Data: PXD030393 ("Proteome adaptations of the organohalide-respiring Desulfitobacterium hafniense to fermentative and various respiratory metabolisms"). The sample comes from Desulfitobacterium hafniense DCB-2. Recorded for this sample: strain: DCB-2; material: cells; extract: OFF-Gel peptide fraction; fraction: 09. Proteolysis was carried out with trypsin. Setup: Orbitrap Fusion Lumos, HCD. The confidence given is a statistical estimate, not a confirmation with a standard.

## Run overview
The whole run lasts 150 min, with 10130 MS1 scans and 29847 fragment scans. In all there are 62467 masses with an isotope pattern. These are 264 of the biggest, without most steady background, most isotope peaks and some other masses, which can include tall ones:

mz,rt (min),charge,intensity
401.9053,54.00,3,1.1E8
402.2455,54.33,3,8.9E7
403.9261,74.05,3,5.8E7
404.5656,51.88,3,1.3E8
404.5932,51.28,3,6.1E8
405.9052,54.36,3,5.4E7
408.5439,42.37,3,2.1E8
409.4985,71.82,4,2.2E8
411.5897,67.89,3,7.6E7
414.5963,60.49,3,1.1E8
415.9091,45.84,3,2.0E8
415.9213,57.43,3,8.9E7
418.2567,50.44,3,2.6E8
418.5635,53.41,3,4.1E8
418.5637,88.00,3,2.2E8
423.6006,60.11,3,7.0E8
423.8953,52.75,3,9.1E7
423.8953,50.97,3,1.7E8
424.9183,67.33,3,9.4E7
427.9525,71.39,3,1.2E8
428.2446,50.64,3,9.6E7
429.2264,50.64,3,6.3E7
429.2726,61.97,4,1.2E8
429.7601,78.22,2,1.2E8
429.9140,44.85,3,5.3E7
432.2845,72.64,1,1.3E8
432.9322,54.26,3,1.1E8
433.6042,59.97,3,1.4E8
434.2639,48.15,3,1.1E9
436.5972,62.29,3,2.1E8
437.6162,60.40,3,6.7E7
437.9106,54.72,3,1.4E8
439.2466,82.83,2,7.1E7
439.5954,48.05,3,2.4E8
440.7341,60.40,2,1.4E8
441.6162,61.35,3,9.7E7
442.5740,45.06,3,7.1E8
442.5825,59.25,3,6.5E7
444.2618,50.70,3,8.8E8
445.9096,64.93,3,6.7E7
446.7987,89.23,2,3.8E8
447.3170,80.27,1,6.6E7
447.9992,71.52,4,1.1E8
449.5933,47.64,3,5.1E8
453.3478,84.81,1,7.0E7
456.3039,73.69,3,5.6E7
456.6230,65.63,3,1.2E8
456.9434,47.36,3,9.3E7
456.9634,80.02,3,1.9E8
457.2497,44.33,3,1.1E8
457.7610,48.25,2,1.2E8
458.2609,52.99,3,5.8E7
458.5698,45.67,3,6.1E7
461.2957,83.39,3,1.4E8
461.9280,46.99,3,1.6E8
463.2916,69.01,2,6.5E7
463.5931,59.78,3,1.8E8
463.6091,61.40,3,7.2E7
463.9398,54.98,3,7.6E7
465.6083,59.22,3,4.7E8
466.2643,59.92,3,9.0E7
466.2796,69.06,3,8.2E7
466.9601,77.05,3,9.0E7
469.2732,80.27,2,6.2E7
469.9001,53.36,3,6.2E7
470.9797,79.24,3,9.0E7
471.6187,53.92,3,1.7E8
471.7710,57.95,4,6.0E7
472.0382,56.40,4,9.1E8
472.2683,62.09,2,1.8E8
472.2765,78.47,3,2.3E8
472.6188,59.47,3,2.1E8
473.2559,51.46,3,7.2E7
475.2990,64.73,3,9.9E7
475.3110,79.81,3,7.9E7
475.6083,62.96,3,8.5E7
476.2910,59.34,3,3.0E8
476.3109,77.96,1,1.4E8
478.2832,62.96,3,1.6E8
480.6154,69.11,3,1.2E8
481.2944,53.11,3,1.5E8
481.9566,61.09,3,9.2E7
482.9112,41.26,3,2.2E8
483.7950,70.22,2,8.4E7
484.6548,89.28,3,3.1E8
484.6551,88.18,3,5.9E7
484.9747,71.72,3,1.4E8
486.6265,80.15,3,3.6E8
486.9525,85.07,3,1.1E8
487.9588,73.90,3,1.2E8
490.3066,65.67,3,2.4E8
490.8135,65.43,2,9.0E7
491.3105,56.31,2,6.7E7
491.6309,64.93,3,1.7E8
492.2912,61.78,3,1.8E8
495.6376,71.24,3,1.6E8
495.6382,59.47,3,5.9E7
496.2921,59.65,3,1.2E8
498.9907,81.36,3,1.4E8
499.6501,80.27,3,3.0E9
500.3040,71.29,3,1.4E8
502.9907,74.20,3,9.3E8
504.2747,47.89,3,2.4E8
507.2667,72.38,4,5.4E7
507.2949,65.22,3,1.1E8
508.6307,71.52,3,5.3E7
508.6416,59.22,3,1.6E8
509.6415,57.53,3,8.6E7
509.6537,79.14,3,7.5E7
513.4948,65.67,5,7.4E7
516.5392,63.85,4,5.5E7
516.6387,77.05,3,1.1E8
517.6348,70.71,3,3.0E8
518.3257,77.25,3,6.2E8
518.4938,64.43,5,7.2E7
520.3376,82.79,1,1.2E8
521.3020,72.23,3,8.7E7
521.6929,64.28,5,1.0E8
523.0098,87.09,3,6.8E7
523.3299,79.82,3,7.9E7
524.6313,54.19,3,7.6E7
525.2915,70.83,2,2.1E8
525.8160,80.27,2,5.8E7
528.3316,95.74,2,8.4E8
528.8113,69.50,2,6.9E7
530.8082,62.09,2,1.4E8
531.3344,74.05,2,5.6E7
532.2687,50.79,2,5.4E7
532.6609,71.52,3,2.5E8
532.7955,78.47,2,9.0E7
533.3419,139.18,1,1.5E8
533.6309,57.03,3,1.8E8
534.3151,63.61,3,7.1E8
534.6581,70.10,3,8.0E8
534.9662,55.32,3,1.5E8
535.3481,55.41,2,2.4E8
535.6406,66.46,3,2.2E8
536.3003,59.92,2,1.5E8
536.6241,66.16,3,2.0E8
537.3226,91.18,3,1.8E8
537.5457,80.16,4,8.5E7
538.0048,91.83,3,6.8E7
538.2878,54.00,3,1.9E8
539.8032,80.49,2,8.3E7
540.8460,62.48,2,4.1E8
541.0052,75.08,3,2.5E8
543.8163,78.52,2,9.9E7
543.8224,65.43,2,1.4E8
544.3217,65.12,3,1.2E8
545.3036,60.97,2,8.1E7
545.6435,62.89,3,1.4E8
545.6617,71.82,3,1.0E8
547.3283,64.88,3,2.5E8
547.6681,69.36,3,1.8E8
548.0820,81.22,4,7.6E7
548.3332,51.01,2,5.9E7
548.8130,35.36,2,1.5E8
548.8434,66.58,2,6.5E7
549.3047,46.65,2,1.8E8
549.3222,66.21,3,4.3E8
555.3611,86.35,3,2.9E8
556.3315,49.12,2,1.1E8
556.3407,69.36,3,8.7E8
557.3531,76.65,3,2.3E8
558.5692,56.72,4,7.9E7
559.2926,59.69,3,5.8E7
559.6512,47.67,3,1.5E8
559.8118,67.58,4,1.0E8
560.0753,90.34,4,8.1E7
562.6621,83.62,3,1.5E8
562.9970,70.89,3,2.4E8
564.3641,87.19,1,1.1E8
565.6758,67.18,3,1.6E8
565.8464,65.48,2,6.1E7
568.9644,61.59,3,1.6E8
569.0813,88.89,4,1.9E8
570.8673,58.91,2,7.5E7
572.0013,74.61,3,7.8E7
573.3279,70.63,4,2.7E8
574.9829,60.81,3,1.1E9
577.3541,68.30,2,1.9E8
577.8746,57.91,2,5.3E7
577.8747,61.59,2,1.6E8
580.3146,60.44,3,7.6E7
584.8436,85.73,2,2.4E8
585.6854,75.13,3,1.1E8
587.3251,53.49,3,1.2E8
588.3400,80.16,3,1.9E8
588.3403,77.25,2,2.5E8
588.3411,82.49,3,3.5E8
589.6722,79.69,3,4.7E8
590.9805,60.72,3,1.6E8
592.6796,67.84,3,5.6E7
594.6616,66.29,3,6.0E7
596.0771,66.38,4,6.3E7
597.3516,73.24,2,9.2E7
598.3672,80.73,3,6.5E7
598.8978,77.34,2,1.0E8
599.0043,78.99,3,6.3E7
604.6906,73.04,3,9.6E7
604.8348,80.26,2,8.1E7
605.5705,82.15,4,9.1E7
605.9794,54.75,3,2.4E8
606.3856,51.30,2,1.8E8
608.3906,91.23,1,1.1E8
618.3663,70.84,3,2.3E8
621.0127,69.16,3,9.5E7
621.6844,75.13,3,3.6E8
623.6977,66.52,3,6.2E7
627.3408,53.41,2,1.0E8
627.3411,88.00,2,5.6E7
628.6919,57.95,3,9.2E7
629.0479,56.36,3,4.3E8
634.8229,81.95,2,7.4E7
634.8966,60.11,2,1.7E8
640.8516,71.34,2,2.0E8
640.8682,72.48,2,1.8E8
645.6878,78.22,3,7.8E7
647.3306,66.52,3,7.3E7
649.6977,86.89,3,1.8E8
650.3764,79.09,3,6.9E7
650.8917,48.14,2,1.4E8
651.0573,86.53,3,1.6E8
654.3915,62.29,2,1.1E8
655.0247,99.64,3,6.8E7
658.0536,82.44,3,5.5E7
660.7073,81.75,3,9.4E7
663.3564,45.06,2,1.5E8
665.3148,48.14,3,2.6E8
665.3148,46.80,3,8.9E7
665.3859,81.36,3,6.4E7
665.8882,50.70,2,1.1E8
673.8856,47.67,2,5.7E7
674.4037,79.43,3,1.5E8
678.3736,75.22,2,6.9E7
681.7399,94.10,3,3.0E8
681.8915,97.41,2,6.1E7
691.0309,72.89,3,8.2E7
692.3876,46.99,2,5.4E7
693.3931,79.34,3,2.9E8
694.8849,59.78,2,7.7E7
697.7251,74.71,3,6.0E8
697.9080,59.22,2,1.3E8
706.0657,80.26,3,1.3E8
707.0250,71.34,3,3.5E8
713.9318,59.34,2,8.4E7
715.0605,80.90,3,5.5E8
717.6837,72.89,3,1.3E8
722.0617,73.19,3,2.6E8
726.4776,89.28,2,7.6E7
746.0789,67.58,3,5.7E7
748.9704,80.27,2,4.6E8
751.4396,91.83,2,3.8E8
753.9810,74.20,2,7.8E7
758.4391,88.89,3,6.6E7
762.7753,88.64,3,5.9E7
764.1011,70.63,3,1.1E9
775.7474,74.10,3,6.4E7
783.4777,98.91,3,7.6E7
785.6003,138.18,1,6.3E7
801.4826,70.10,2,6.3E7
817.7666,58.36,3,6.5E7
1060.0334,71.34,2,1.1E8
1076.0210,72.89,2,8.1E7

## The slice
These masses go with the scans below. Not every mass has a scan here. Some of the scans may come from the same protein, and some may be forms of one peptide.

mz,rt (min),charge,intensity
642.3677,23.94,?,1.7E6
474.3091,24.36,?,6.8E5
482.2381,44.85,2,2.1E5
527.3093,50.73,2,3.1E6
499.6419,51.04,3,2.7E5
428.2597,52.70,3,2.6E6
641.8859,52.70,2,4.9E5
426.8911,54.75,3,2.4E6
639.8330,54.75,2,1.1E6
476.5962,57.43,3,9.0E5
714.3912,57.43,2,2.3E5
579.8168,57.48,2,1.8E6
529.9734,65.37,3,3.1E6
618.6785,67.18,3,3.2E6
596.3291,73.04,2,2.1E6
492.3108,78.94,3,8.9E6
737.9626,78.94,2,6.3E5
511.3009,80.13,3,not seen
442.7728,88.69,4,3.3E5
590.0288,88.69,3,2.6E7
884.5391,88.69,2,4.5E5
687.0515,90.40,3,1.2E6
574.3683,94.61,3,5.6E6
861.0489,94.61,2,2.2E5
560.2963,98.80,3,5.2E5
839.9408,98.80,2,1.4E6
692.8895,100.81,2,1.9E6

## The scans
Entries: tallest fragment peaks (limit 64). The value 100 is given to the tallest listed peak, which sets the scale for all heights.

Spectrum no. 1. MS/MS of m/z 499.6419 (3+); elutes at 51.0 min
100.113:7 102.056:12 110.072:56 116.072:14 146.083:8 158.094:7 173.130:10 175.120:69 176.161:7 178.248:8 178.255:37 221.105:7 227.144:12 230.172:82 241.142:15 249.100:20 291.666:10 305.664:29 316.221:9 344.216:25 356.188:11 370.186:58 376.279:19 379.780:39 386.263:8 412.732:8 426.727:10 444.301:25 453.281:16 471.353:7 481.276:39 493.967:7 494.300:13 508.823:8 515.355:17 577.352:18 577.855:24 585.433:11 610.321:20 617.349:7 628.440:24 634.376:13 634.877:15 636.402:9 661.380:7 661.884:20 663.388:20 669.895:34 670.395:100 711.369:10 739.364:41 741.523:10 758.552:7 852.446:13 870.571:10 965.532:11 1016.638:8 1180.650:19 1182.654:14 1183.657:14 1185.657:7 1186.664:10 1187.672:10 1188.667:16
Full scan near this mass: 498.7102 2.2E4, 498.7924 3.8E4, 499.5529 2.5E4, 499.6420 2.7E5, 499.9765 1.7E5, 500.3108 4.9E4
Shortlist:
1) [TMT6plex]-NHEEILK[TMT6plex]R | almost certain, 99%
Fragment ions: 102.056: immonium E, 110.072: immonium H, 158.094: y1-NH3, 175.120: y1, 230.172: cleaved tag, 241.142: b2^2, 305.664: b3^2, 316.221: a1, 344.216: b1, 370.186: b4^2, 379.780: y4^2, 426.727: b5^2, 444.301: y5^2, 453.281: a2, 471.353: internal-LK[TMT6plex], 481.276: b2, 493.967: precursor-NH3^3, 508.823: y6^2, 515.355: y2-NH3, 577.352: y7^2, 577.855: y7^2 iso1, 610.321: b3, 628.440: y3-NH3, 711.369: a4, 739.364: b4, 741.523: y4-NH3, 758.552: y4, 852.446: b5, 870.571: y5-NH3, 965.532: b6, 1016.638: y6

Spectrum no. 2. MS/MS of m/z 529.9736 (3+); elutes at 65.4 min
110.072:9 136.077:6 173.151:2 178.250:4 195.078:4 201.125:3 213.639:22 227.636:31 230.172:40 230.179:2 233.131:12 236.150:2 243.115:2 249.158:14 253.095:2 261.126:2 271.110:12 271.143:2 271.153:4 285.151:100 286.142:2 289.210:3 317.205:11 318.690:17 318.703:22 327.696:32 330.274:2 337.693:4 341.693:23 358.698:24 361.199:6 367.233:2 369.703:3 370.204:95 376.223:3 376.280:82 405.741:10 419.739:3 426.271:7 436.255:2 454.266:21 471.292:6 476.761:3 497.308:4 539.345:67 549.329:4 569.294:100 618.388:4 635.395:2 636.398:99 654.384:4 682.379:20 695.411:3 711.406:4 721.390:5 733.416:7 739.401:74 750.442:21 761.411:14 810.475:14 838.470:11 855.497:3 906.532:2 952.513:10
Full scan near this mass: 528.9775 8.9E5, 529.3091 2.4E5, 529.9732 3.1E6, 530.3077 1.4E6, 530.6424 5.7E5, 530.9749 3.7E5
Shortlist:
1) [TMT6plex]-SHDLGVNPYK[TMT6plex] | almost certain, 99%
Fragment ions: 110.072: immonium H, 136.077: immonium Y, 227.636: b2^2, 230.172: cleaved tag, 233.131: internal-PY-CO, 253.095: internal-HD, 261.126: internal-PY, 271.143: internal-GVN, 285.151: b3^2, 286.142: internal-DLG, 289.210: a1, 317.205: b1, 318.703: y3^2, 341.693: b4^2, 361.199: b5-H2O^2, 370.204: b5^2, 376.280: y1, 419.739: b6^2, 426.271: a2, 436.255: b2-H2O, 454.266: b2, 476.761: b7^2, 539.345: y2, 569.294: b3, 618.388: y3-H2O, 636.398: y3, 654.384: a4, 682.379: b4, 711.406: a5, 721.390: b5-H2O, 733.416: y4-NH3, 739.401: b5, 750.442: y4, 810.475: a6, 838.470: b6, 906.532: y6, 952.513: b7

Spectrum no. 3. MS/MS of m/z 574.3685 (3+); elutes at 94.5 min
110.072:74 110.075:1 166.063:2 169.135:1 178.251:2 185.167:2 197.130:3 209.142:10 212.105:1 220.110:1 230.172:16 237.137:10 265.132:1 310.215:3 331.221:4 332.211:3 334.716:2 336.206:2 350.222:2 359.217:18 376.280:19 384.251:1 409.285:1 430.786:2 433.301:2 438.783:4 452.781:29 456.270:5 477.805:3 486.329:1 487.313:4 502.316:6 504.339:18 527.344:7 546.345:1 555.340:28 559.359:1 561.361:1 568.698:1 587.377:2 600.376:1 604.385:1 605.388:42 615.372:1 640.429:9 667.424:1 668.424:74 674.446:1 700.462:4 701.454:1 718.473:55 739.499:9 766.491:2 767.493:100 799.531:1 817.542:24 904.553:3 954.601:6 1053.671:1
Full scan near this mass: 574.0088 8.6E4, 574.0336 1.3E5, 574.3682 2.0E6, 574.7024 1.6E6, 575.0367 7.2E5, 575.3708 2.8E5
Shortlist:
1) [TMT6plex]-EPVLVHVLTQK[TMT6plex] | almost certain, 99%
Fragment ions: 110.072: immonium H, 169.135: internal-PV-CO, 197.130: internal-PV, 209.142: internal-VH-CO, 230.172: cleaved tag, 237.137: internal-VH, 310.215: internal-PVL, 331.221: a1, 336.206: internal-VHV, 350.222: internal-LVH, 359.217: b1, 376.280: y1, 409.285: internal-PVLV, 452.781: b6^2, 456.270: b2, 477.805: y6^2, 486.329: y2-H2O, 487.313: y2-NH3, 502.316: b7^2, 504.339: y2, 527.344: y7^2, 546.345: internal-PVLVH, 555.340: b3, 568.698: precursor-NH3^3, 587.377: y3-H2O, 600.376: b9-H2O^2, 605.388: y3, 640.429: a4, 668.424: b4, 700.462: y4-H2O, 718.473: y4, 739.499: a5, 767.493: b5, 799.531: y5-H2O, 817.542: y5, 904.553: b6, 954.601: y6, 1053.671: y7

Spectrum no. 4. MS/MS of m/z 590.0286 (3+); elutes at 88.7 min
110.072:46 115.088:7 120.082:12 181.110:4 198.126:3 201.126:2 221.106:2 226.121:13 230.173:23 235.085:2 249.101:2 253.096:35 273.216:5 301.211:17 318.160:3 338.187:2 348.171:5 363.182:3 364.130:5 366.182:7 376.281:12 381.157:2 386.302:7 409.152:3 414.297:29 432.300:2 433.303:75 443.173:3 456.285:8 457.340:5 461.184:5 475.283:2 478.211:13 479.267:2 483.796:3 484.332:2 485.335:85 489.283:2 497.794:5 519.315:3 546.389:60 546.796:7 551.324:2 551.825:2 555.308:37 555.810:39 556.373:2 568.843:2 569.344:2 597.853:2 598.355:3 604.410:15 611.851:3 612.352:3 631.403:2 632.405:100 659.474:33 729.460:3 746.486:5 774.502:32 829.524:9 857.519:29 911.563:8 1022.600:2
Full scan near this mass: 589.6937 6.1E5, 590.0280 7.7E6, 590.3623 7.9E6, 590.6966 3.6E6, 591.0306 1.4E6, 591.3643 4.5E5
Shortlist:
1) [TMT6plex]-AIAFPQHDIIGK[TMT6plex] | almost certain, 99%
Fragment ions: 110.072: immonium H, 120.082: immonium F, 198.126: internal-PQ-CO, 226.121: internal-PQ, 230.173: cleaved tag, 253.096: internal-HD, 273.216: a1, 301.211: b1, 363.182: internal-PQH, 366.182: internal-HDI, 376.281: y1, 381.157: internal-QHD, 386.302: a2, 414.297: b2, 433.303: y2, 456.285: y6^2, 457.340: a3, 478.211: internal-PQHD, 479.267: internal-HDII, 485.335: b3, 489.283: b7-NH3^2, 497.794: b7^2, 546.389: y3, 546.796: b8-NH3^2, 555.308: b8^2, 555.810: b8^2 iso1, 568.843: y8^2, 569.344: y8^2 iso1, 604.410: a4, 611.851: b9^2, 612.352: b9^2 iso1, 632.405: b4, 659.474: y4, 729.460: b5, 774.502: y5, 829.524: a6, 857.519: b6, 911.563: y6, 1022.600: y7-NH3

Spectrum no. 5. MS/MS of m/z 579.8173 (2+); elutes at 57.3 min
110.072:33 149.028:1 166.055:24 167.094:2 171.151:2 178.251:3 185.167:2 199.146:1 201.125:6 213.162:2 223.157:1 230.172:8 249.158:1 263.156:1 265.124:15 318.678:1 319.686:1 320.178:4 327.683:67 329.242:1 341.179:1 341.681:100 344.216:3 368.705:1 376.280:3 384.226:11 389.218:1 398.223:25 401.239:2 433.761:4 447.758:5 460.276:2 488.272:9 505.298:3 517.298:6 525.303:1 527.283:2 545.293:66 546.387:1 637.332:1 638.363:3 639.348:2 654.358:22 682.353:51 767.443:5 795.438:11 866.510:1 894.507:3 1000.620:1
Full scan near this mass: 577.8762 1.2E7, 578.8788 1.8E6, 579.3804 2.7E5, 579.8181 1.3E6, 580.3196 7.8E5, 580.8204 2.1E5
Shortlist:
1) [TMT6plex]-NGSGHLVVM[Oxidation] | almost certain, 99%
Fragment ions: 110.072: immonium H, 166.055: y1, 171.151: internal-VV-CO, 185.167: internal-LV-CO, 199.146: internal-VV, 201.125: y2-CH4SO, 213.162: internal-LV, 230.172: cleaved tag, 265.124: y2, 341.681: b5^2, 344.216: b1, 389.218: b6-H2O^2, 398.223: b6^2, 401.239: b2, 447.758: b7^2, 460.276: a3, 488.272: b3, 517.298: a4, 527.283: b4-H2O, 545.293: b4, 654.358: a5, 682.353: b5, 767.443: a6, 795.438: b6, 866.510: a7, 894.507: b7

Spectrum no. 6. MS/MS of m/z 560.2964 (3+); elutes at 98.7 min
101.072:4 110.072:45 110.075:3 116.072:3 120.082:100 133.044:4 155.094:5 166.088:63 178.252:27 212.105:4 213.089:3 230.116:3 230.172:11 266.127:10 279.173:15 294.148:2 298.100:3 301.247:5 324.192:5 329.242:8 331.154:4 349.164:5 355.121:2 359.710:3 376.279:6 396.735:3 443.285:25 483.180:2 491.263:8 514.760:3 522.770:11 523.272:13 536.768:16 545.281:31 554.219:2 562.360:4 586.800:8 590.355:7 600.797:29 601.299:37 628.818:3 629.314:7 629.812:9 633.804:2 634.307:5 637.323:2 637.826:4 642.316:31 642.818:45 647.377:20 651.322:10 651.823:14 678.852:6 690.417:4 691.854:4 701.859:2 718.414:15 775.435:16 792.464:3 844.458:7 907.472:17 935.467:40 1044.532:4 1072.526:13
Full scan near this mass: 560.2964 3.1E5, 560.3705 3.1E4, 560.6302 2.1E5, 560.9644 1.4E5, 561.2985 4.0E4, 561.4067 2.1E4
Shortlist:
1) [TMT6plex]-VNFGAGC[Carbamidomethyl]HQTVLF | almost certain, 99%
Fragment ions: 101.072: immonium Q, 110.072: immonium H, 120.082: immonium F, 133.044: immonium C(cam), 166.088: y1, 212.105: internal-QT-H2O, 230.116: internal-QT, 230.172: cleaved tag, 266.127: internal-HQ, 279.173: y2, 298.100: internal-C[Carbamidomethyl]H, 301.247: a1, 329.242: b1, 355.121: internal-GC[Carbamidomethyl]H, 443.285: b2, 483.180: internal-GC[Carbamidomethyl]HQ, 536.768: b8^2, 562.360: a3, 590.355: b3, 600.797: b9^2, 601.299: b9^2 iso1, 642.316: b10-H2O^2, 642.818: b10-H2O^2 iso1, 647.377: b4, 651.322: b10^2, 651.823: b10^2 iso1, 690.417: a5, 691.854: b11-H2O^2, 718.414: b5, 775.435: b6, 907.472: a7, 935.467: b7, 1044.532: a8, 1072.526: b8

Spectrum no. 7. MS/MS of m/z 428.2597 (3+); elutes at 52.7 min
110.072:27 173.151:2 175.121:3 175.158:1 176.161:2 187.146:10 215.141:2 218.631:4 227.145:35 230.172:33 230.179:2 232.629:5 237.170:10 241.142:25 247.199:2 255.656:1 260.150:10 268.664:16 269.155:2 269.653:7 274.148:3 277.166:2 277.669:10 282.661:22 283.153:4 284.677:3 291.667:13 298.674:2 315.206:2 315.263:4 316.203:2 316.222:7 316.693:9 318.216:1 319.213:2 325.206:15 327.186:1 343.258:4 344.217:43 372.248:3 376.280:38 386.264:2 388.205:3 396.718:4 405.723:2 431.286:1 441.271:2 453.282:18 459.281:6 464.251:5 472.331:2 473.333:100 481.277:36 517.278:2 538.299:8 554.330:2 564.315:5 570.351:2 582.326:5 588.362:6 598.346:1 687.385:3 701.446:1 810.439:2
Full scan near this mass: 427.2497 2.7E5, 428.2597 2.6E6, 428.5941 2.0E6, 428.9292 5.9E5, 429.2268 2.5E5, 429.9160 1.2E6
Shortlist:
1) [TMT6plex]-NHTLDPK[TMT6plex] | almost certain, 99%
Fragment ions: 110.072: immonium H, 187.146: internal-TL-CO, 215.141: internal-TL, 230.172: cleaved tag, 232.629: b2-NH3^2, 237.170: y2^2, 241.142: b2^2, 282.661: b3-H2O^2, 283.153: b3-NH3^2, 291.667: b3^2, 316.222: a1, 344.217: b1, 376.280: y1, 396.718: b5-H2O^2, 405.723: b5^2, 453.282: a2, 464.251: b2-NH3, 473.333: y2, 481.277: b2, 554.330: a3, 564.315: b3-H2O, 570.351: y3-H2O, 582.326: b3, 588.362: y3, 701.446: y4, 810.439: b5

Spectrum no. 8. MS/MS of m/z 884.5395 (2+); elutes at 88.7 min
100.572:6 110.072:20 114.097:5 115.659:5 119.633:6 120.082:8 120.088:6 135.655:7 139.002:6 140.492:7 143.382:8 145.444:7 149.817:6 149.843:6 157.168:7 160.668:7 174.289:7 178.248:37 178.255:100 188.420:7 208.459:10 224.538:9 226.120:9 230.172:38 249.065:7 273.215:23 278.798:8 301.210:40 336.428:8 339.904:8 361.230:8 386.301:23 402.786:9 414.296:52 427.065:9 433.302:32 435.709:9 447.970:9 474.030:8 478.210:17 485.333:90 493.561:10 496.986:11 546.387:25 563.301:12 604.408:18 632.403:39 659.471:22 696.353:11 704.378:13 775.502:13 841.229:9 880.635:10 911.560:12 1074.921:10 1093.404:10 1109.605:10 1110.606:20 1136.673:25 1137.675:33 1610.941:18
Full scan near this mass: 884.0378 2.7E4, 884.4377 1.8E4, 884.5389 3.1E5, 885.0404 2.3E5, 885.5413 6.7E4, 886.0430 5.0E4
The same neutral mass as scan 4, in a different charge state and at about the same time. Recurring here: scan 4's b1, b2, b3, b4, y2, y3, y4 and y6.
Shortlist:
1) [TMT6plex]-AIAFPQHDIIGK[TMT6plex] | almost certain, 99%
Fragment ions: 110.072: immonium H, 120.082: immonium F, 226.120: internal-PQ, 230.172: cleaved tag, 273.215: a1, 301.210: b1, 386.301: a2, 414.296: b2, 433.302: y2, 478.210: internal-PQHD, 485.333: b3, 546.387: y3, 604.408: a4, 632.403: b4, 659.471: y4, 704.378: internal-PQHDII, 911.560: y6, 1109.605: b8, 1136.673: y8, 1137.675: y8 iso1

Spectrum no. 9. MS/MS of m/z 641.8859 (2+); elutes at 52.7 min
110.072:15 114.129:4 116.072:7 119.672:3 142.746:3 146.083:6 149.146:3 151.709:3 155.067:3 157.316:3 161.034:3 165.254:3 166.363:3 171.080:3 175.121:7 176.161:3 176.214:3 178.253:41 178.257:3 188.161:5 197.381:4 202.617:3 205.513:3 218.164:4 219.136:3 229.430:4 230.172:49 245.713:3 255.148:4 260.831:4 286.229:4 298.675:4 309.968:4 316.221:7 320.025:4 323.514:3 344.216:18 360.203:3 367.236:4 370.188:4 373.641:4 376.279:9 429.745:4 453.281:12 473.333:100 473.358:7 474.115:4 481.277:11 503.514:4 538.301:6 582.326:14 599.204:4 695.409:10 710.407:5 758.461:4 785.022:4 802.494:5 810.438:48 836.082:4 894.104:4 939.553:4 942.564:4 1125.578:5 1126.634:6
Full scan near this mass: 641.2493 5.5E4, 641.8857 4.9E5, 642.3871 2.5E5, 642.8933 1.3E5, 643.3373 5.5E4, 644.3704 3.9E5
The same neutral mass as scan 7, in a different charge state and at about the same time. Shared peaks include scan 7's b1, b2, b3, b5, y1 and y2.
Shortlist:
1) [TMT6plex]-NHTLDPK[TMT6plex] | almost certain, 98%
Fragment ions: 110.072: immonium H, 230.172: cleaved tag, 316.221: a1, 344.216: b1, 376.279: y1, 453.281: a2, 473.333: y2, 481.277: b2, 582.326: b3, 695.409: b4, 802.494: y5, 810.438: b5, 939.553: y6

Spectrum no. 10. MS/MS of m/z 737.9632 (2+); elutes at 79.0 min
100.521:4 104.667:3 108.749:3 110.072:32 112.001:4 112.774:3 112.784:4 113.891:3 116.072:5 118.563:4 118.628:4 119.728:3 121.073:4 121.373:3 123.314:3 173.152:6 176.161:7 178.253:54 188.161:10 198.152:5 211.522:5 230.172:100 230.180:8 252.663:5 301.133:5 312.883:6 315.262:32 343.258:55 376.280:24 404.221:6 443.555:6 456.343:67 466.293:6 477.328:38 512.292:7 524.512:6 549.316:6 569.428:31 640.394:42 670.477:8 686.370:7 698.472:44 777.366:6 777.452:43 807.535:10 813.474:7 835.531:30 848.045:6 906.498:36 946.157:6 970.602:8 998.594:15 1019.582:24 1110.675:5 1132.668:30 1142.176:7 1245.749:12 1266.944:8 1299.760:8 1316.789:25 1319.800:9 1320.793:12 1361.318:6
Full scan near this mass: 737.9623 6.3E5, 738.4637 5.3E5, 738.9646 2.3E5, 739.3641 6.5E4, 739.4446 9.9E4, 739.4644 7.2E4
Shortlist:
1) [TMT6plex]-ILIEHYTK[TMT6plex] | almost certain, 99%
Fragment ions: 110.072: immonium H, 230.172: cleaved tag, 301.133: internal-HY, 315.262: a1, 343.258: b1, 376.280: y1, 456.343: b2, 477.328: y2, 569.428: b3, 640.394: y3, 670.477: a4, 698.472: b4, 777.452: y4, 807.535: a5, 835.531: b5, 906.498: y5, 970.602: a6, 998.594: b6, 1019.582: y6, 1132.668: y7

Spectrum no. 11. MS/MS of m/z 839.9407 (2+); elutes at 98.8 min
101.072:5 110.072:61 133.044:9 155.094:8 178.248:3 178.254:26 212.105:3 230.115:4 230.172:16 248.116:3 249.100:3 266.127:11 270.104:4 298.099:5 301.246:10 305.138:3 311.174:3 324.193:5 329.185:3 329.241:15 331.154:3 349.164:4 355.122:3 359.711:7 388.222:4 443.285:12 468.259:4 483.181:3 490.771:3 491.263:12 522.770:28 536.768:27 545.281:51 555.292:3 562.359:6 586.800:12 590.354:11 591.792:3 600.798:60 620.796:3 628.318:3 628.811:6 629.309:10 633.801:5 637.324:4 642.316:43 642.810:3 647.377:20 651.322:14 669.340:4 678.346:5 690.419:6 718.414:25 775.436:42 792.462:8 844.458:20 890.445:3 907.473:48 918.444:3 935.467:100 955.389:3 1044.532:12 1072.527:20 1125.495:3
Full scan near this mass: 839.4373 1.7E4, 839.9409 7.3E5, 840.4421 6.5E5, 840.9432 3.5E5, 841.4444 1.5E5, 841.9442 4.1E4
The same neutral mass as scan 6, in a different charge state and at about the same time. Shared peaks include that scan's b4, b5, b6, b7, b8, b8^2, b9^2 and b10^2.
Shortlist:
1) [TMT6plex]-VNFGAGC[Carbamidomethyl]HQTVLF | almost certain, 99%
Fragment ions: 101.072: immonium Q, 110.072: immonium H, 133.044: immonium C(cam), 212.105: internal-QT-H2O, 230.115: internal-QT, 230.172: cleaved tag, 266.127: internal-HQ, 270.104: internal-C[Carbamidomethyl]H-CO, 298.099: internal-C[Carbamidomethyl]H, 301.246: a1, 311.174: internal-QTV-H2O, 329.185: internal-QTV, 329.241: b1, 355.122: internal-GC[Carbamidomethyl]H, 443.285: b2, 483.181: internal-GC[Carbamidomethyl]HQ, 536.768: b8^2, 562.359: a3, 590.354: b3, 591.792: b9-H2O^2, 600.798: b9^2, 642.316: b10-H2O^2, 642.810: b10-NH3^2, 647.377: b4, 651.322: b10^2, 690.419: a5, 718.414: b5, 775.436: b6, 907.473: a7, 918.444: b7-NH3, 935.467: b7, 1044.532: a8, 1072.527: b8

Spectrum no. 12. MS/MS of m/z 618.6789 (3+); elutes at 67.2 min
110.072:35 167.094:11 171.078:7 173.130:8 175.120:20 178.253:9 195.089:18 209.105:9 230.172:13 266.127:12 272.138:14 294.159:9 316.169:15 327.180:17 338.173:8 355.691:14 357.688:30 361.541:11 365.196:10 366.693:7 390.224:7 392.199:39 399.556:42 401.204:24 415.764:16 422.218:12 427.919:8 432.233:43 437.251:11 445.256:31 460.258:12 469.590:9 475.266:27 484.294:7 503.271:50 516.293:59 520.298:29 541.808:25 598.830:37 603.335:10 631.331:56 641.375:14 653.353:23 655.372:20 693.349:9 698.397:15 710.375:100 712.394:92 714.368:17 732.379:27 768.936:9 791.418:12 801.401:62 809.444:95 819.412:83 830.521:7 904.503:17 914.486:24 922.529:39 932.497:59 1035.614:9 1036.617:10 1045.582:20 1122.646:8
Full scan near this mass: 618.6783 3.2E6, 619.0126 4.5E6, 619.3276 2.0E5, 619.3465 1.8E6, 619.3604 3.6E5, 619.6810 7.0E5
Shortlist:
1) [TMT6plex]-SDAQTSLIVGHAGVNR | almost certain, 99%
Fragment ions: 110.072: immonium H, 167.094: internal-GH-CO, 175.120: y1, 195.089: internal-GH, 209.105: internal-HA, 230.172: cleaved tag, 266.127: internal-GHA, 272.138: y2-NH3, 294.159: internal-VGH, 327.180: y6^2, 355.691: y7^2, 365.196: internal-VGHA, 432.233: b2, 445.256: y4, 503.271: b3, 516.293: y5, 603.335: a4, 631.331: b4, 653.353: y6, 693.349: y7-NH3, 710.375: y7, 714.368: b5-H2O, 732.379: b5, 791.418: a6, 801.401: b6-H2O, 809.444: y8, 819.412: b6, 904.503: a7, 914.486: b7-H2O, 922.529: y9, 932.497: b7, 1035.614: y10, 1036.617: y10 iso1, 1045.582: b8, 1122.646: y11

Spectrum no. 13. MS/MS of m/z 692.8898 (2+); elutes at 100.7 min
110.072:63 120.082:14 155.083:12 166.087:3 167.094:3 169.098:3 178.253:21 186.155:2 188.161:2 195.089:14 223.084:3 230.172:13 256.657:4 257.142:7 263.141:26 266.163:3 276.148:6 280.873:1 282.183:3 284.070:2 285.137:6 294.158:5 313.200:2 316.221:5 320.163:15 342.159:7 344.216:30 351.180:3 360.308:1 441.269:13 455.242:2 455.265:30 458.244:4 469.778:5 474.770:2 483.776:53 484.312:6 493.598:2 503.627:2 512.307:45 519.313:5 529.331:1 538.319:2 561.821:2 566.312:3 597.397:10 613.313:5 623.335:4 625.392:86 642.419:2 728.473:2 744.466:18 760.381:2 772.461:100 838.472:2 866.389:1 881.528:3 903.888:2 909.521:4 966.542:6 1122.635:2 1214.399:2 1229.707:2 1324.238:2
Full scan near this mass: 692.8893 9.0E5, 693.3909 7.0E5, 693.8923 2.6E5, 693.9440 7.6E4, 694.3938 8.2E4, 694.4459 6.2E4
Shortlist:
1) [TMT6plex]-NPALFHGVGPF | almost certain, 99%
Fragment ions: 110.072: immonium H, 120.082: immonium F, 155.083: internal-GP, 166.087: y1, 167.094: internal-HG-CO, 169.098: internal-PA, 195.089: internal-HG, 230.172: cleaved tag, 257.142: internal-FH-CO, 263.141: y2, 282.183: internal-PAL, 285.137: internal-FH, 294.158: internal-HGV, 316.221: a1, 320.163: y3, 342.159: internal-FHG, 344.216: b1, 351.180: internal-HGVG, 441.269: b2, 455.242: internal-LFHG, 455.265: b6^2, 474.770: b7-H2O^2, 483.776: b7^2, 484.312: a3, 512.307: b3, 561.821: b9^2, 566.312: internal-PALFH, 597.397: a4, 613.313: y6, 623.335: internal-PALFHG, 625.392: b4, 744.466: a5, 760.381: y7, 772.461: b5, 881.528: a6, 909.521: b6, 966.542: b7, 1122.635: b9

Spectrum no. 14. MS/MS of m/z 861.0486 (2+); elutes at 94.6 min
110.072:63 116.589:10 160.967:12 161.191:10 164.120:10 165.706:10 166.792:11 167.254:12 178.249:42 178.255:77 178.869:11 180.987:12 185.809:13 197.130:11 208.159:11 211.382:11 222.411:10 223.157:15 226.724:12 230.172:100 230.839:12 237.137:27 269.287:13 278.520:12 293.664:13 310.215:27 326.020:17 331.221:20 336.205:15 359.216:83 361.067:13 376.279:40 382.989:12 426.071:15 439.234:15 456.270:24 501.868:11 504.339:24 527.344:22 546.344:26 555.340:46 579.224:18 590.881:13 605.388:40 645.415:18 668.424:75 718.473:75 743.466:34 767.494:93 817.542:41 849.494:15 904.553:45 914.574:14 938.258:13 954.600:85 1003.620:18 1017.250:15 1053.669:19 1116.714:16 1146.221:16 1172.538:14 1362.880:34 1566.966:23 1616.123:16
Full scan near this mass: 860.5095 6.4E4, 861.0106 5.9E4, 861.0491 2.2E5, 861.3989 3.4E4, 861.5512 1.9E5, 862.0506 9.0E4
Same neutral mass as scan 3, at another charge and at about the same time. The peaks in common include that scan's y1, y2, y3, y4, y5, y6, y7 and y7^2.
Shortlist:
1) [TMT6plex]-EPVLVHVLTQK[TMT6plex] | almost certain, 99%
Fragment ions: 110.072: immonium H, 197.130: internal-PV, 230.172: cleaved tag, 237.137: internal-VH, 310.215: internal-PVL, 331.221: a1, 336.205: internal-VHV, 359.216: b1, 376.279: y1, 456.270: b2, 504.339: y2, 527.344: y7^2, 546.344: internal-PVLVH, 555.340: b3, 605.388: y3, 645.415: internal-PVLVHV, 668.424: b4, 718.473: y4, 767.494: b5, 817.542: y5, 904.553: b6, 954.600: y6, 1003.620: b7, 1053.669: y7, 1116.714: b8, 1362.880: y10

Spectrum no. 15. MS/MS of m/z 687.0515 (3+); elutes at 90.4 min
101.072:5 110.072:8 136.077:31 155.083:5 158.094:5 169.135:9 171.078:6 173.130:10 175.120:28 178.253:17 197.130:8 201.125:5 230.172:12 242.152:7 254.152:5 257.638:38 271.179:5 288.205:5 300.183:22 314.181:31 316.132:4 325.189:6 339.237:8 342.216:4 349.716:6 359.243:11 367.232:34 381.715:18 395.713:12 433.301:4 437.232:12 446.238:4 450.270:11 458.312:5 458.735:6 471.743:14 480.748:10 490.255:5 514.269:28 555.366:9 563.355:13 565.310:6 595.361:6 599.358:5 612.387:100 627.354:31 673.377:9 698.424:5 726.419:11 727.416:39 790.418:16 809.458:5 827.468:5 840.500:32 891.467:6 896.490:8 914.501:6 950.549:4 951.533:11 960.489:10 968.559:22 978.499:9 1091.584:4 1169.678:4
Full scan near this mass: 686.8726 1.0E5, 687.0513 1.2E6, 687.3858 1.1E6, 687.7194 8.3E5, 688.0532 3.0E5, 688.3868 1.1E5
Shortlist:
1) [TMT6plex]-HM[Oxidation]LYTSLQLDGPVALR | almost certain, 99%
Fragment ions: 101.072: immonium Q, 110.072: immonium H, 136.077: immonium Y, 155.083: internal-GP, 158.094: y1-NH3, 169.135: internal-PV-CO, 173.130: internal-SL-CO, 175.120: y1, 197.130: internal-PV, 201.125: internal-SL, 230.172: cleaved tag, 242.152: internal-LQ, 254.152: internal-GPV, 257.638: b2^2, 271.179: y2-NH3, 288.205: y2, 314.181: b3^2, 325.189: internal-GPVA, 339.237: a1, 342.216: y3-NH3, 359.243: y3, 367.232: b1, 395.713: b4^2, 437.232: b5-H2O^2, 446.238: b5^2, 450.270: b2-CH4SO, 458.312: y4, 480.748: b6-H2O^2, 514.269: b2, 555.366: y5, 563.355: b3-CH4SO, 595.361: y6-NH3, 599.358: a3, 612.387: y6, 627.354: b3, 726.419: b4-CH4SO, 727.416: y7, 790.418: b4, 827.468: b5-CH4SO, 840.500: y8, 891.467: b5, 914.501: b6-CH4SO, 950.549: y9-H2O, 951.533: y9-NH3, 960.489: b6-H2O, 968.559: y9, 978.499: b6, 1091.584: b7

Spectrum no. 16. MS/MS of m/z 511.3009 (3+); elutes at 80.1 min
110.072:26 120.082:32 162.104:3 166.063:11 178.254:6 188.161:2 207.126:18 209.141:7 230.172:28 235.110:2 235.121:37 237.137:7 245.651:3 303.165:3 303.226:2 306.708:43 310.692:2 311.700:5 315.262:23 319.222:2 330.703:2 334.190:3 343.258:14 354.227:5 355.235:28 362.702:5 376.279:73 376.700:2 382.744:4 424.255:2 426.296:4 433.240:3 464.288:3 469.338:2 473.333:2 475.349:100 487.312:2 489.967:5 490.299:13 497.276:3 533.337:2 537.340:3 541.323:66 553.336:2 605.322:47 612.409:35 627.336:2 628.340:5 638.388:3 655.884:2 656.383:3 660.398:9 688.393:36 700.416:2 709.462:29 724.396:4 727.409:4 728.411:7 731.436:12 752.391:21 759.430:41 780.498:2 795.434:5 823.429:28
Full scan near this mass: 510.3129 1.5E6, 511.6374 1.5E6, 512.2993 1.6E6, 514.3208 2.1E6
Shortlist:
1) [TMT6plex]-IM[Oxidation]DFAPHVK[TMT6plex] | almost certain, 99%
Fragment ions: 110.072: immonium H, 120.082: immonium F, 207.126: internal-PH-CO, 209.141: internal-HV-CO, 230.172: cleaved tag, 235.121: internal-PH, 237.137: internal-HV, 306.708: y3^2, 315.262: a1, 334.190: internal-PHV, 343.258: b1, 355.235: y4^2, 376.279: y1, 426.296: b2-CH4SO, 464.288: y6^2, 475.349: y2, 489.967: precursor-CH4SO^3, 490.299: b2, 541.323: b3-CH4SO, 605.322: b3, 612.409: y3, 688.393: b4-CH4SO, 709.462: y4, 724.396: a4, 752.391: b4, 759.430: b5-CH4SO, 780.498: y5, 795.434: a5, 823.429: b5

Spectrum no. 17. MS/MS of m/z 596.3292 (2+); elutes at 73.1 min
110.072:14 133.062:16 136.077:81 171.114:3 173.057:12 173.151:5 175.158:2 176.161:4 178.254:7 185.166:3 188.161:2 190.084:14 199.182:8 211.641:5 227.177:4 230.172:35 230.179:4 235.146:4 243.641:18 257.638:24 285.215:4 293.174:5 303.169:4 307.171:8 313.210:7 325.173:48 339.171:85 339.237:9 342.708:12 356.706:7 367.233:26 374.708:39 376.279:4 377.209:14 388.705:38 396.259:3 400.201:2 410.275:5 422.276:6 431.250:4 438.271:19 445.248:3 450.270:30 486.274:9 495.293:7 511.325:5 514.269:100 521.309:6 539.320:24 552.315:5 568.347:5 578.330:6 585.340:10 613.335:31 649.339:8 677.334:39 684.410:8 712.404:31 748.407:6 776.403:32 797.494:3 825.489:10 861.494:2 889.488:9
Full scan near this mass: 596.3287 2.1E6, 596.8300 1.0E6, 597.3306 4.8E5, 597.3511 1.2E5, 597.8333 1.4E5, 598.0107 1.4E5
Shortlist:
1) [TMT6plex]-M[Oxidation]HYVIIGN | almost certain, 99%
Fragment ions: 110.072: immonium H, 133.062: y1, 136.077: immonium Y, 173.057: y2-NH3, 190.084: y2, 230.172: cleaved tag, 303.169: y3, 377.209: b1, 388.705: b4^2, 400.201: internal-HYV, 445.248: b5^2, 450.270: b2-CH4SO, 486.274: a2, 514.269: b2, 613.335: b3-CH4SO, 649.339: a3, 677.334: b3, 712.404: b4-CH4SO, 748.407: a4, 776.403: b4, 825.489: b5-CH4SO, 861.494: a5, 889.488: b5

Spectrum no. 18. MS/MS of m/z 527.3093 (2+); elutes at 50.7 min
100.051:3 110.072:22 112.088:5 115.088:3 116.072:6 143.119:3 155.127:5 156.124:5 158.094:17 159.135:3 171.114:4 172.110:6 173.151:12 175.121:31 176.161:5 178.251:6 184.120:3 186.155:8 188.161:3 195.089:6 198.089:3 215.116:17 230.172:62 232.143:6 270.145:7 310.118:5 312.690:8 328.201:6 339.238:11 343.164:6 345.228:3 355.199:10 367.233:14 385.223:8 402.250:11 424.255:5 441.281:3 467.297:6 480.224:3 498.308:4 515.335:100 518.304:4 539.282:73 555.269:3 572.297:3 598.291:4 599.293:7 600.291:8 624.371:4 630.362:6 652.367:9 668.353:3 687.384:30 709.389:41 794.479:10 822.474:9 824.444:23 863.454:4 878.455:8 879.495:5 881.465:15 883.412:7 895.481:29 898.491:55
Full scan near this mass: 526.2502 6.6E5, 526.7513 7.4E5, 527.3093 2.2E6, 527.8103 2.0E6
Shortlist:
1) [TMT6plex]-HGDIGLGR | almost certain, 99%
Fragment ions: 110.072: immonium H, 112.088: immonium R-NH3, 143.119: internal-IG-CO, 158.094: y1-NH3, 171.114: internal-IG, 175.121: y1, 215.116: y2-NH3, 230.172: cleaved tag, 232.143: y2, 328.201: y3-NH3, 339.238: a1, 343.164: internal-GDIG, 345.228: y3, 355.199: b5^2, 367.233: b1, 385.223: y4-NH3, 402.250: y4, 424.255: b2, 498.308: y5-NH3, 515.335: y5, 518.304: precursor-H2O^2, 539.282: b3, 624.371: a4, 630.362: y6, 652.367: b4, 687.384: y7, 709.389: b5, 794.479: a6, 822.474: b6, 879.495: b7

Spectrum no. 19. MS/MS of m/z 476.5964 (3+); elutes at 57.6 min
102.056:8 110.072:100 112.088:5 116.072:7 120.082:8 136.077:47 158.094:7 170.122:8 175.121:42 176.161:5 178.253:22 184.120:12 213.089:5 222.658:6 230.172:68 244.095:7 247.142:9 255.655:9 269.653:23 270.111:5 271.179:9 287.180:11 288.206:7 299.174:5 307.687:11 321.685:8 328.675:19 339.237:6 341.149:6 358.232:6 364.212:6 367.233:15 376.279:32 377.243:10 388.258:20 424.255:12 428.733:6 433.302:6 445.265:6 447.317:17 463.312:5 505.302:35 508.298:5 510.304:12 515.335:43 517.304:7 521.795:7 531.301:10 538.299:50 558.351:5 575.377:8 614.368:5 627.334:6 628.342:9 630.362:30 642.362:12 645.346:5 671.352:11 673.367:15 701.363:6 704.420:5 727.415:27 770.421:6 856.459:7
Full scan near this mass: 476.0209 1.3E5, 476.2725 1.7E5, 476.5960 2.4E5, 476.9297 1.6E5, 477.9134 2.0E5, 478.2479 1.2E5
Shortlist:
1) [TMT6plex]-HGNYPN[Deamidated]GAVLR | almost certain, 99%
Fragment ions: 110.072: immonium H, 112.088: immonium R-NH3, 136.077: immonium Y, 158.094: y1-NH3, 175.121: y1, 184.120: b1^2, 213.089: internal-PN[Deamidated], 230.172: cleaved tag, 244.095: internal-N[Deamidated]GA, 269.653: b3^2, 270.111: internal-PN[Deamidated]G, 271.179: y2-NH3, 288.206: y2, 339.237: a1, 341.149: internal-PN[Deamidated]GA, 364.212: y7^2, 367.233: b1, 424.255: b2, 510.304: a3, 515.335: y5, 538.299: b3, 627.334: b10^2, 630.362: y6, 673.367: a4, 701.363: b4, 727.415: y7

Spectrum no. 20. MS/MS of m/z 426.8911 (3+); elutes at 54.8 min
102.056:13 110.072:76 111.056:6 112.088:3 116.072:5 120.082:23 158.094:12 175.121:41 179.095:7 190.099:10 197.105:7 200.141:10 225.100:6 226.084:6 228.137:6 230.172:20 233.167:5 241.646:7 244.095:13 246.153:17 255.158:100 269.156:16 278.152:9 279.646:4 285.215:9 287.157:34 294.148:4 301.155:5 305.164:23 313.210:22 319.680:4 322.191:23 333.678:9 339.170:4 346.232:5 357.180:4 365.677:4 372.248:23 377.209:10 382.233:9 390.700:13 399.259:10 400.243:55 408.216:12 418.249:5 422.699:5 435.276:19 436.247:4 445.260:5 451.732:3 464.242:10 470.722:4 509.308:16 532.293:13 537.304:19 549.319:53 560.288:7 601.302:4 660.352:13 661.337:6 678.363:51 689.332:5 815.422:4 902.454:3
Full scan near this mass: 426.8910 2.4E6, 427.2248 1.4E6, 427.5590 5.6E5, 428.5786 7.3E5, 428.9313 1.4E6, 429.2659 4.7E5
Shortlist:
1) [TMT6plex]-M[Oxidation]SHENLFR | almost certain, 99%
Fragment ions: 102.056: immonium E, 110.072: immonium H, 112.088: immonium R-NH3, 120.082: immonium F, 158.094: y1-NH3, 175.121: y1, 197.105: internal-SH-CO, 200.141: internal-NL-CO, 225.100: internal-SH, 226.084: internal-EN-H2O, 228.137: internal-NL, 230.172: cleaved tag, 244.095: internal-EN, 301.155: b3^2, 305.164: y2-NH3, 322.191: y2, 339.170: internal-ENL-H2O, 357.180: internal-ENL, 365.677: b4^2, 377.209: b1, 400.243: b2-CH4SO, 408.216: y6^2, 418.249: y3-NH3, 422.699: b5^2, 435.276: y3, 436.247: a2, 451.732: y7^2, 464.242: b2, 532.293: y4-NH3, 537.304: b3-CH4SO, 549.319: y4, 601.302: b3, 660.352: y5-H2O, 661.337: y5-NH3, 678.363: y5, 815.422: y6, 902.454: y7

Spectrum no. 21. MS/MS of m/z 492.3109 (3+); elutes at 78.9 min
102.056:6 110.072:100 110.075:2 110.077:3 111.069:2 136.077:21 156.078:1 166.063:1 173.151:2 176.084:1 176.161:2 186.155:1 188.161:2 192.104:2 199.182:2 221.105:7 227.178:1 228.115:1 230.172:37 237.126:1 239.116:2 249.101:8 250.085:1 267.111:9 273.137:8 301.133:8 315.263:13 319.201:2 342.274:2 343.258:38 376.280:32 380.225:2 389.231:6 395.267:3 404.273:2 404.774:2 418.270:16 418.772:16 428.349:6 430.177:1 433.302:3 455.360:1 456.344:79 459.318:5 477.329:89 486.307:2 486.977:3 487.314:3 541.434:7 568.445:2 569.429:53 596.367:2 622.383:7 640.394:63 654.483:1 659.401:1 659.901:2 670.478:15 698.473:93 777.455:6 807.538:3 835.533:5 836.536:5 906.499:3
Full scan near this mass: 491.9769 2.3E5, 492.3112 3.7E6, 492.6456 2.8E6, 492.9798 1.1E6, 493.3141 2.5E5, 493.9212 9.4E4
The same neutral mass as scan 10, at another charge and at about the same time. The peaks in common include scan 10's b3, b4, b5, y1, y2, y3, y4 and y5.
Shortlist:
1) [TMT6plex]-ILIEHYTK[TMT6plex] | almost certain, 99%
Fragment ions: 102.056: immonium E, 110.072: immonium H, 136.077: immonium Y, 199.182: internal-LI-CO, 227.178: internal-LI, 230.172: cleaved tag, 239.116: internal-EH-CO, 249.101: internal-EH-H2O, 267.111: internal-EH, 273.137: internal-HY-CO, 301.133: internal-HY, 315.263: a1, 343.258: b1, 376.280: y1, 380.225: y4-H2O^2, 389.231: y4^2, 418.270: b5^2, 418.772: b5^2 iso1, 428.349: a2, 430.177: internal-EHY, 456.344: b2, 459.318: y2-H2O, 477.329: y2, 486.307: precursor-H2O^3, 541.434: a3, 569.429: b3, 622.383: y3-H2O, 640.394: y3, 670.478: a4, 698.473: b4, 777.455: y4, 807.538: a5, 835.533: b5, 836.536: b5 iso1, 906.499: y5

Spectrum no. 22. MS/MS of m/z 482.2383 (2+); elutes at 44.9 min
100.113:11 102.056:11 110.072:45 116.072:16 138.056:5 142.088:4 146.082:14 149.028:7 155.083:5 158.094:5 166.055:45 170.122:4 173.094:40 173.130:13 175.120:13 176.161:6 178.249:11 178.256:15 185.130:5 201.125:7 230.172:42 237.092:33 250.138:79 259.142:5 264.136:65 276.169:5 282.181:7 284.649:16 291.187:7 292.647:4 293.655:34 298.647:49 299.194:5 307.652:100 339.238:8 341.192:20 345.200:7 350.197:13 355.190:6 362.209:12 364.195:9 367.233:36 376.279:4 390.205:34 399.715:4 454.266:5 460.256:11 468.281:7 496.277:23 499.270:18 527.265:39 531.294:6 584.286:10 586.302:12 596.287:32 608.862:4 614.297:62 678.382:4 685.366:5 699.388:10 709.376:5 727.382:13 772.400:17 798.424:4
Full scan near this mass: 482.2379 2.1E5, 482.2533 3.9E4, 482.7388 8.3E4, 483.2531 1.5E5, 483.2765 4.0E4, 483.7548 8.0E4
Shortlist: unassigned

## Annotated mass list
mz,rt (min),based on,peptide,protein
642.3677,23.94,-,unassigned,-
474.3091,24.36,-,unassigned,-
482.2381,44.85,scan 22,unassigned,-
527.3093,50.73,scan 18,[TMT6plex]-HGDIGLGR,Alpha-ribazole phosphatase (B8G099)
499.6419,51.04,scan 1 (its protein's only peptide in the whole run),[TMT6plex]-NHEEILK[TMT6plex]R,DNA mismatch repair protein MutS domain protein (B8FQS5) (rests on one peptide)
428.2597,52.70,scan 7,[TMT6plex]-NHTLDPK[TMT6plex],"PAS modulated sigma54 specific transcriptional regulator, Fis family (B8FUC3)"
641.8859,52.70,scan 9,[TMT6plex]-NHTLDPK[TMT6plex],"PAS modulated sigma54 specific transcriptional regulator, Fis family (B8FUC3)"
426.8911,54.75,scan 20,[TMT6plex]-M[Oxidation]SHENLFR,"PAS modulated sigma54 specific transcriptional regulator, Fis family (B8FUC3)"
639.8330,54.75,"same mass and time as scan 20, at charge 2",[TMT6plex]-M[Oxidation]SHENLFR,"PAS modulated sigma54 specific transcriptional regulator, Fis family (B8FUC3)"
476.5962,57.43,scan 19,[TMT6plex]-HGNYPN[Deamidated]GAVLR,"PAS modulated sigma54 specific transcriptional regulator, Fis family (B8FUC3)"
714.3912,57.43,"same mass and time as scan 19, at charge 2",[TMT6plex]-HGNYPN[Deamidated]GAVLR,"PAS modulated sigma54 specific transcriptional regulator, Fis family (B8FUC3)"
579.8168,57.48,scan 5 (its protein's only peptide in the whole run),[TMT6plex]-NGSGHLVVM[Oxidation],Prevent-host-death family protein (B8FWJ4) (rests on one peptide)
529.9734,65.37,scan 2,[TMT6plex]-SHDLGVNPYK[TMT6plex],"PAS modulated sigma54 specific transcriptional regulator, Fis family (B8FUC3)"
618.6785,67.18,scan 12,[TMT6plex]-SDAQTSLIVGHAGVNR,Alpha-ribazole phosphatase (B8G099)
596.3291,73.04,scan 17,[TMT6plex]-M[Oxidation]HYVIIGN,FAD-dependent pyridine nucleotide-disulphide oxidoreductase (B8G1C4)
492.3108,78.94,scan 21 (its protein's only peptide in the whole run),[TMT6plex]-ILIEHYTK[TMT6plex],Uncharacterized protein (B8FVV1) (rests on one peptide)
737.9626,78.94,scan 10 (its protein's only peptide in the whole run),[TMT6plex]-ILIEHYTK[TMT6plex],Uncharacterized protein (B8FVV1) (rests on one peptide)
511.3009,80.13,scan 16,[TMT6plex]-IM[Oxidation]DFAPHVK[TMT6plex],FAD-dependent pyridine nucleotide-disulphide oxidoreductase (B8G1C4)
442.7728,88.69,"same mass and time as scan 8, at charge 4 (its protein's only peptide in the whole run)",[TMT6plex]-AIAFPQHDIIGK[TMT6plex],O-antigen polymerase (B8FWI1) (rests on one peptide)
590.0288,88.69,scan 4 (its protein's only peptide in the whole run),[TMT6plex]-AIAFPQHDIIGK[TMT6plex],O-antigen polymerase (B8FWI1) (rests on one peptide)
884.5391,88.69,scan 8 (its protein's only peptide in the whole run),[TMT6plex]-AIAFPQHDIIGK[TMT6plex],O-antigen polymerase (B8FWI1) (rests on one peptide)
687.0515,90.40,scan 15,[TMT6plex]-HM[Oxidation]LYTSLQLDGPVALR,dxs
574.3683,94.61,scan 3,[TMT6plex]-EPVLVHVLTQK[TMT6plex],dxs
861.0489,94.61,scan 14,[TMT6plex]-EPVLVHVLTQK[TMT6plex],dxs
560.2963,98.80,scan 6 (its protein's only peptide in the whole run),[TMT6plex]-VNFGAGC[Carbamidomethyl]HQTVLF,DUF169 domain-containing protein (B8FSS2) (rests on one peptide)
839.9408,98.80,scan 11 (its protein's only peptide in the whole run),[TMT6plex]-VNFGAGC[Carbamidomethyl]HQTVLF,DUF169 domain-containing protein (B8FSS2) (rests on one peptide)
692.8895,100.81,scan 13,[TMT6plex]-NPALFHGVGPF,dxs

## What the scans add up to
- Scans 2, 7, 9, 19 and 20: 4 peptides of PAS modulated sigma54 specific transcriptional regulator, Fis family (Dhaf_2509, B8FUC3). These scans cover residues 34-40, 56-65, 335-345 and 518-525 of its 696 residues.
- Scans 3, 13, 14 and 15: 3 peptides of 1-deoxy-D-xylulose-5-phosphate synthase (dxs, B8FQ45). These scans cover residues 271-281, 291-301 and 455-470 of its 631 residues.
- Scans 12 and 18: 2 peptides of Alpha-ribazole phosphatase (Dhaf_3137, B8G099). These scans cover residues 9-16 and 139-154 of its 197 residues.
- Scans 16 and 17: 2 peptides of FAD-dependent pyridine nucleotide-disulphide oxidoreductase (Dhaf_3154, B8G1C4). These scans cover residues 1-8 and 133-141 of its 419 residues.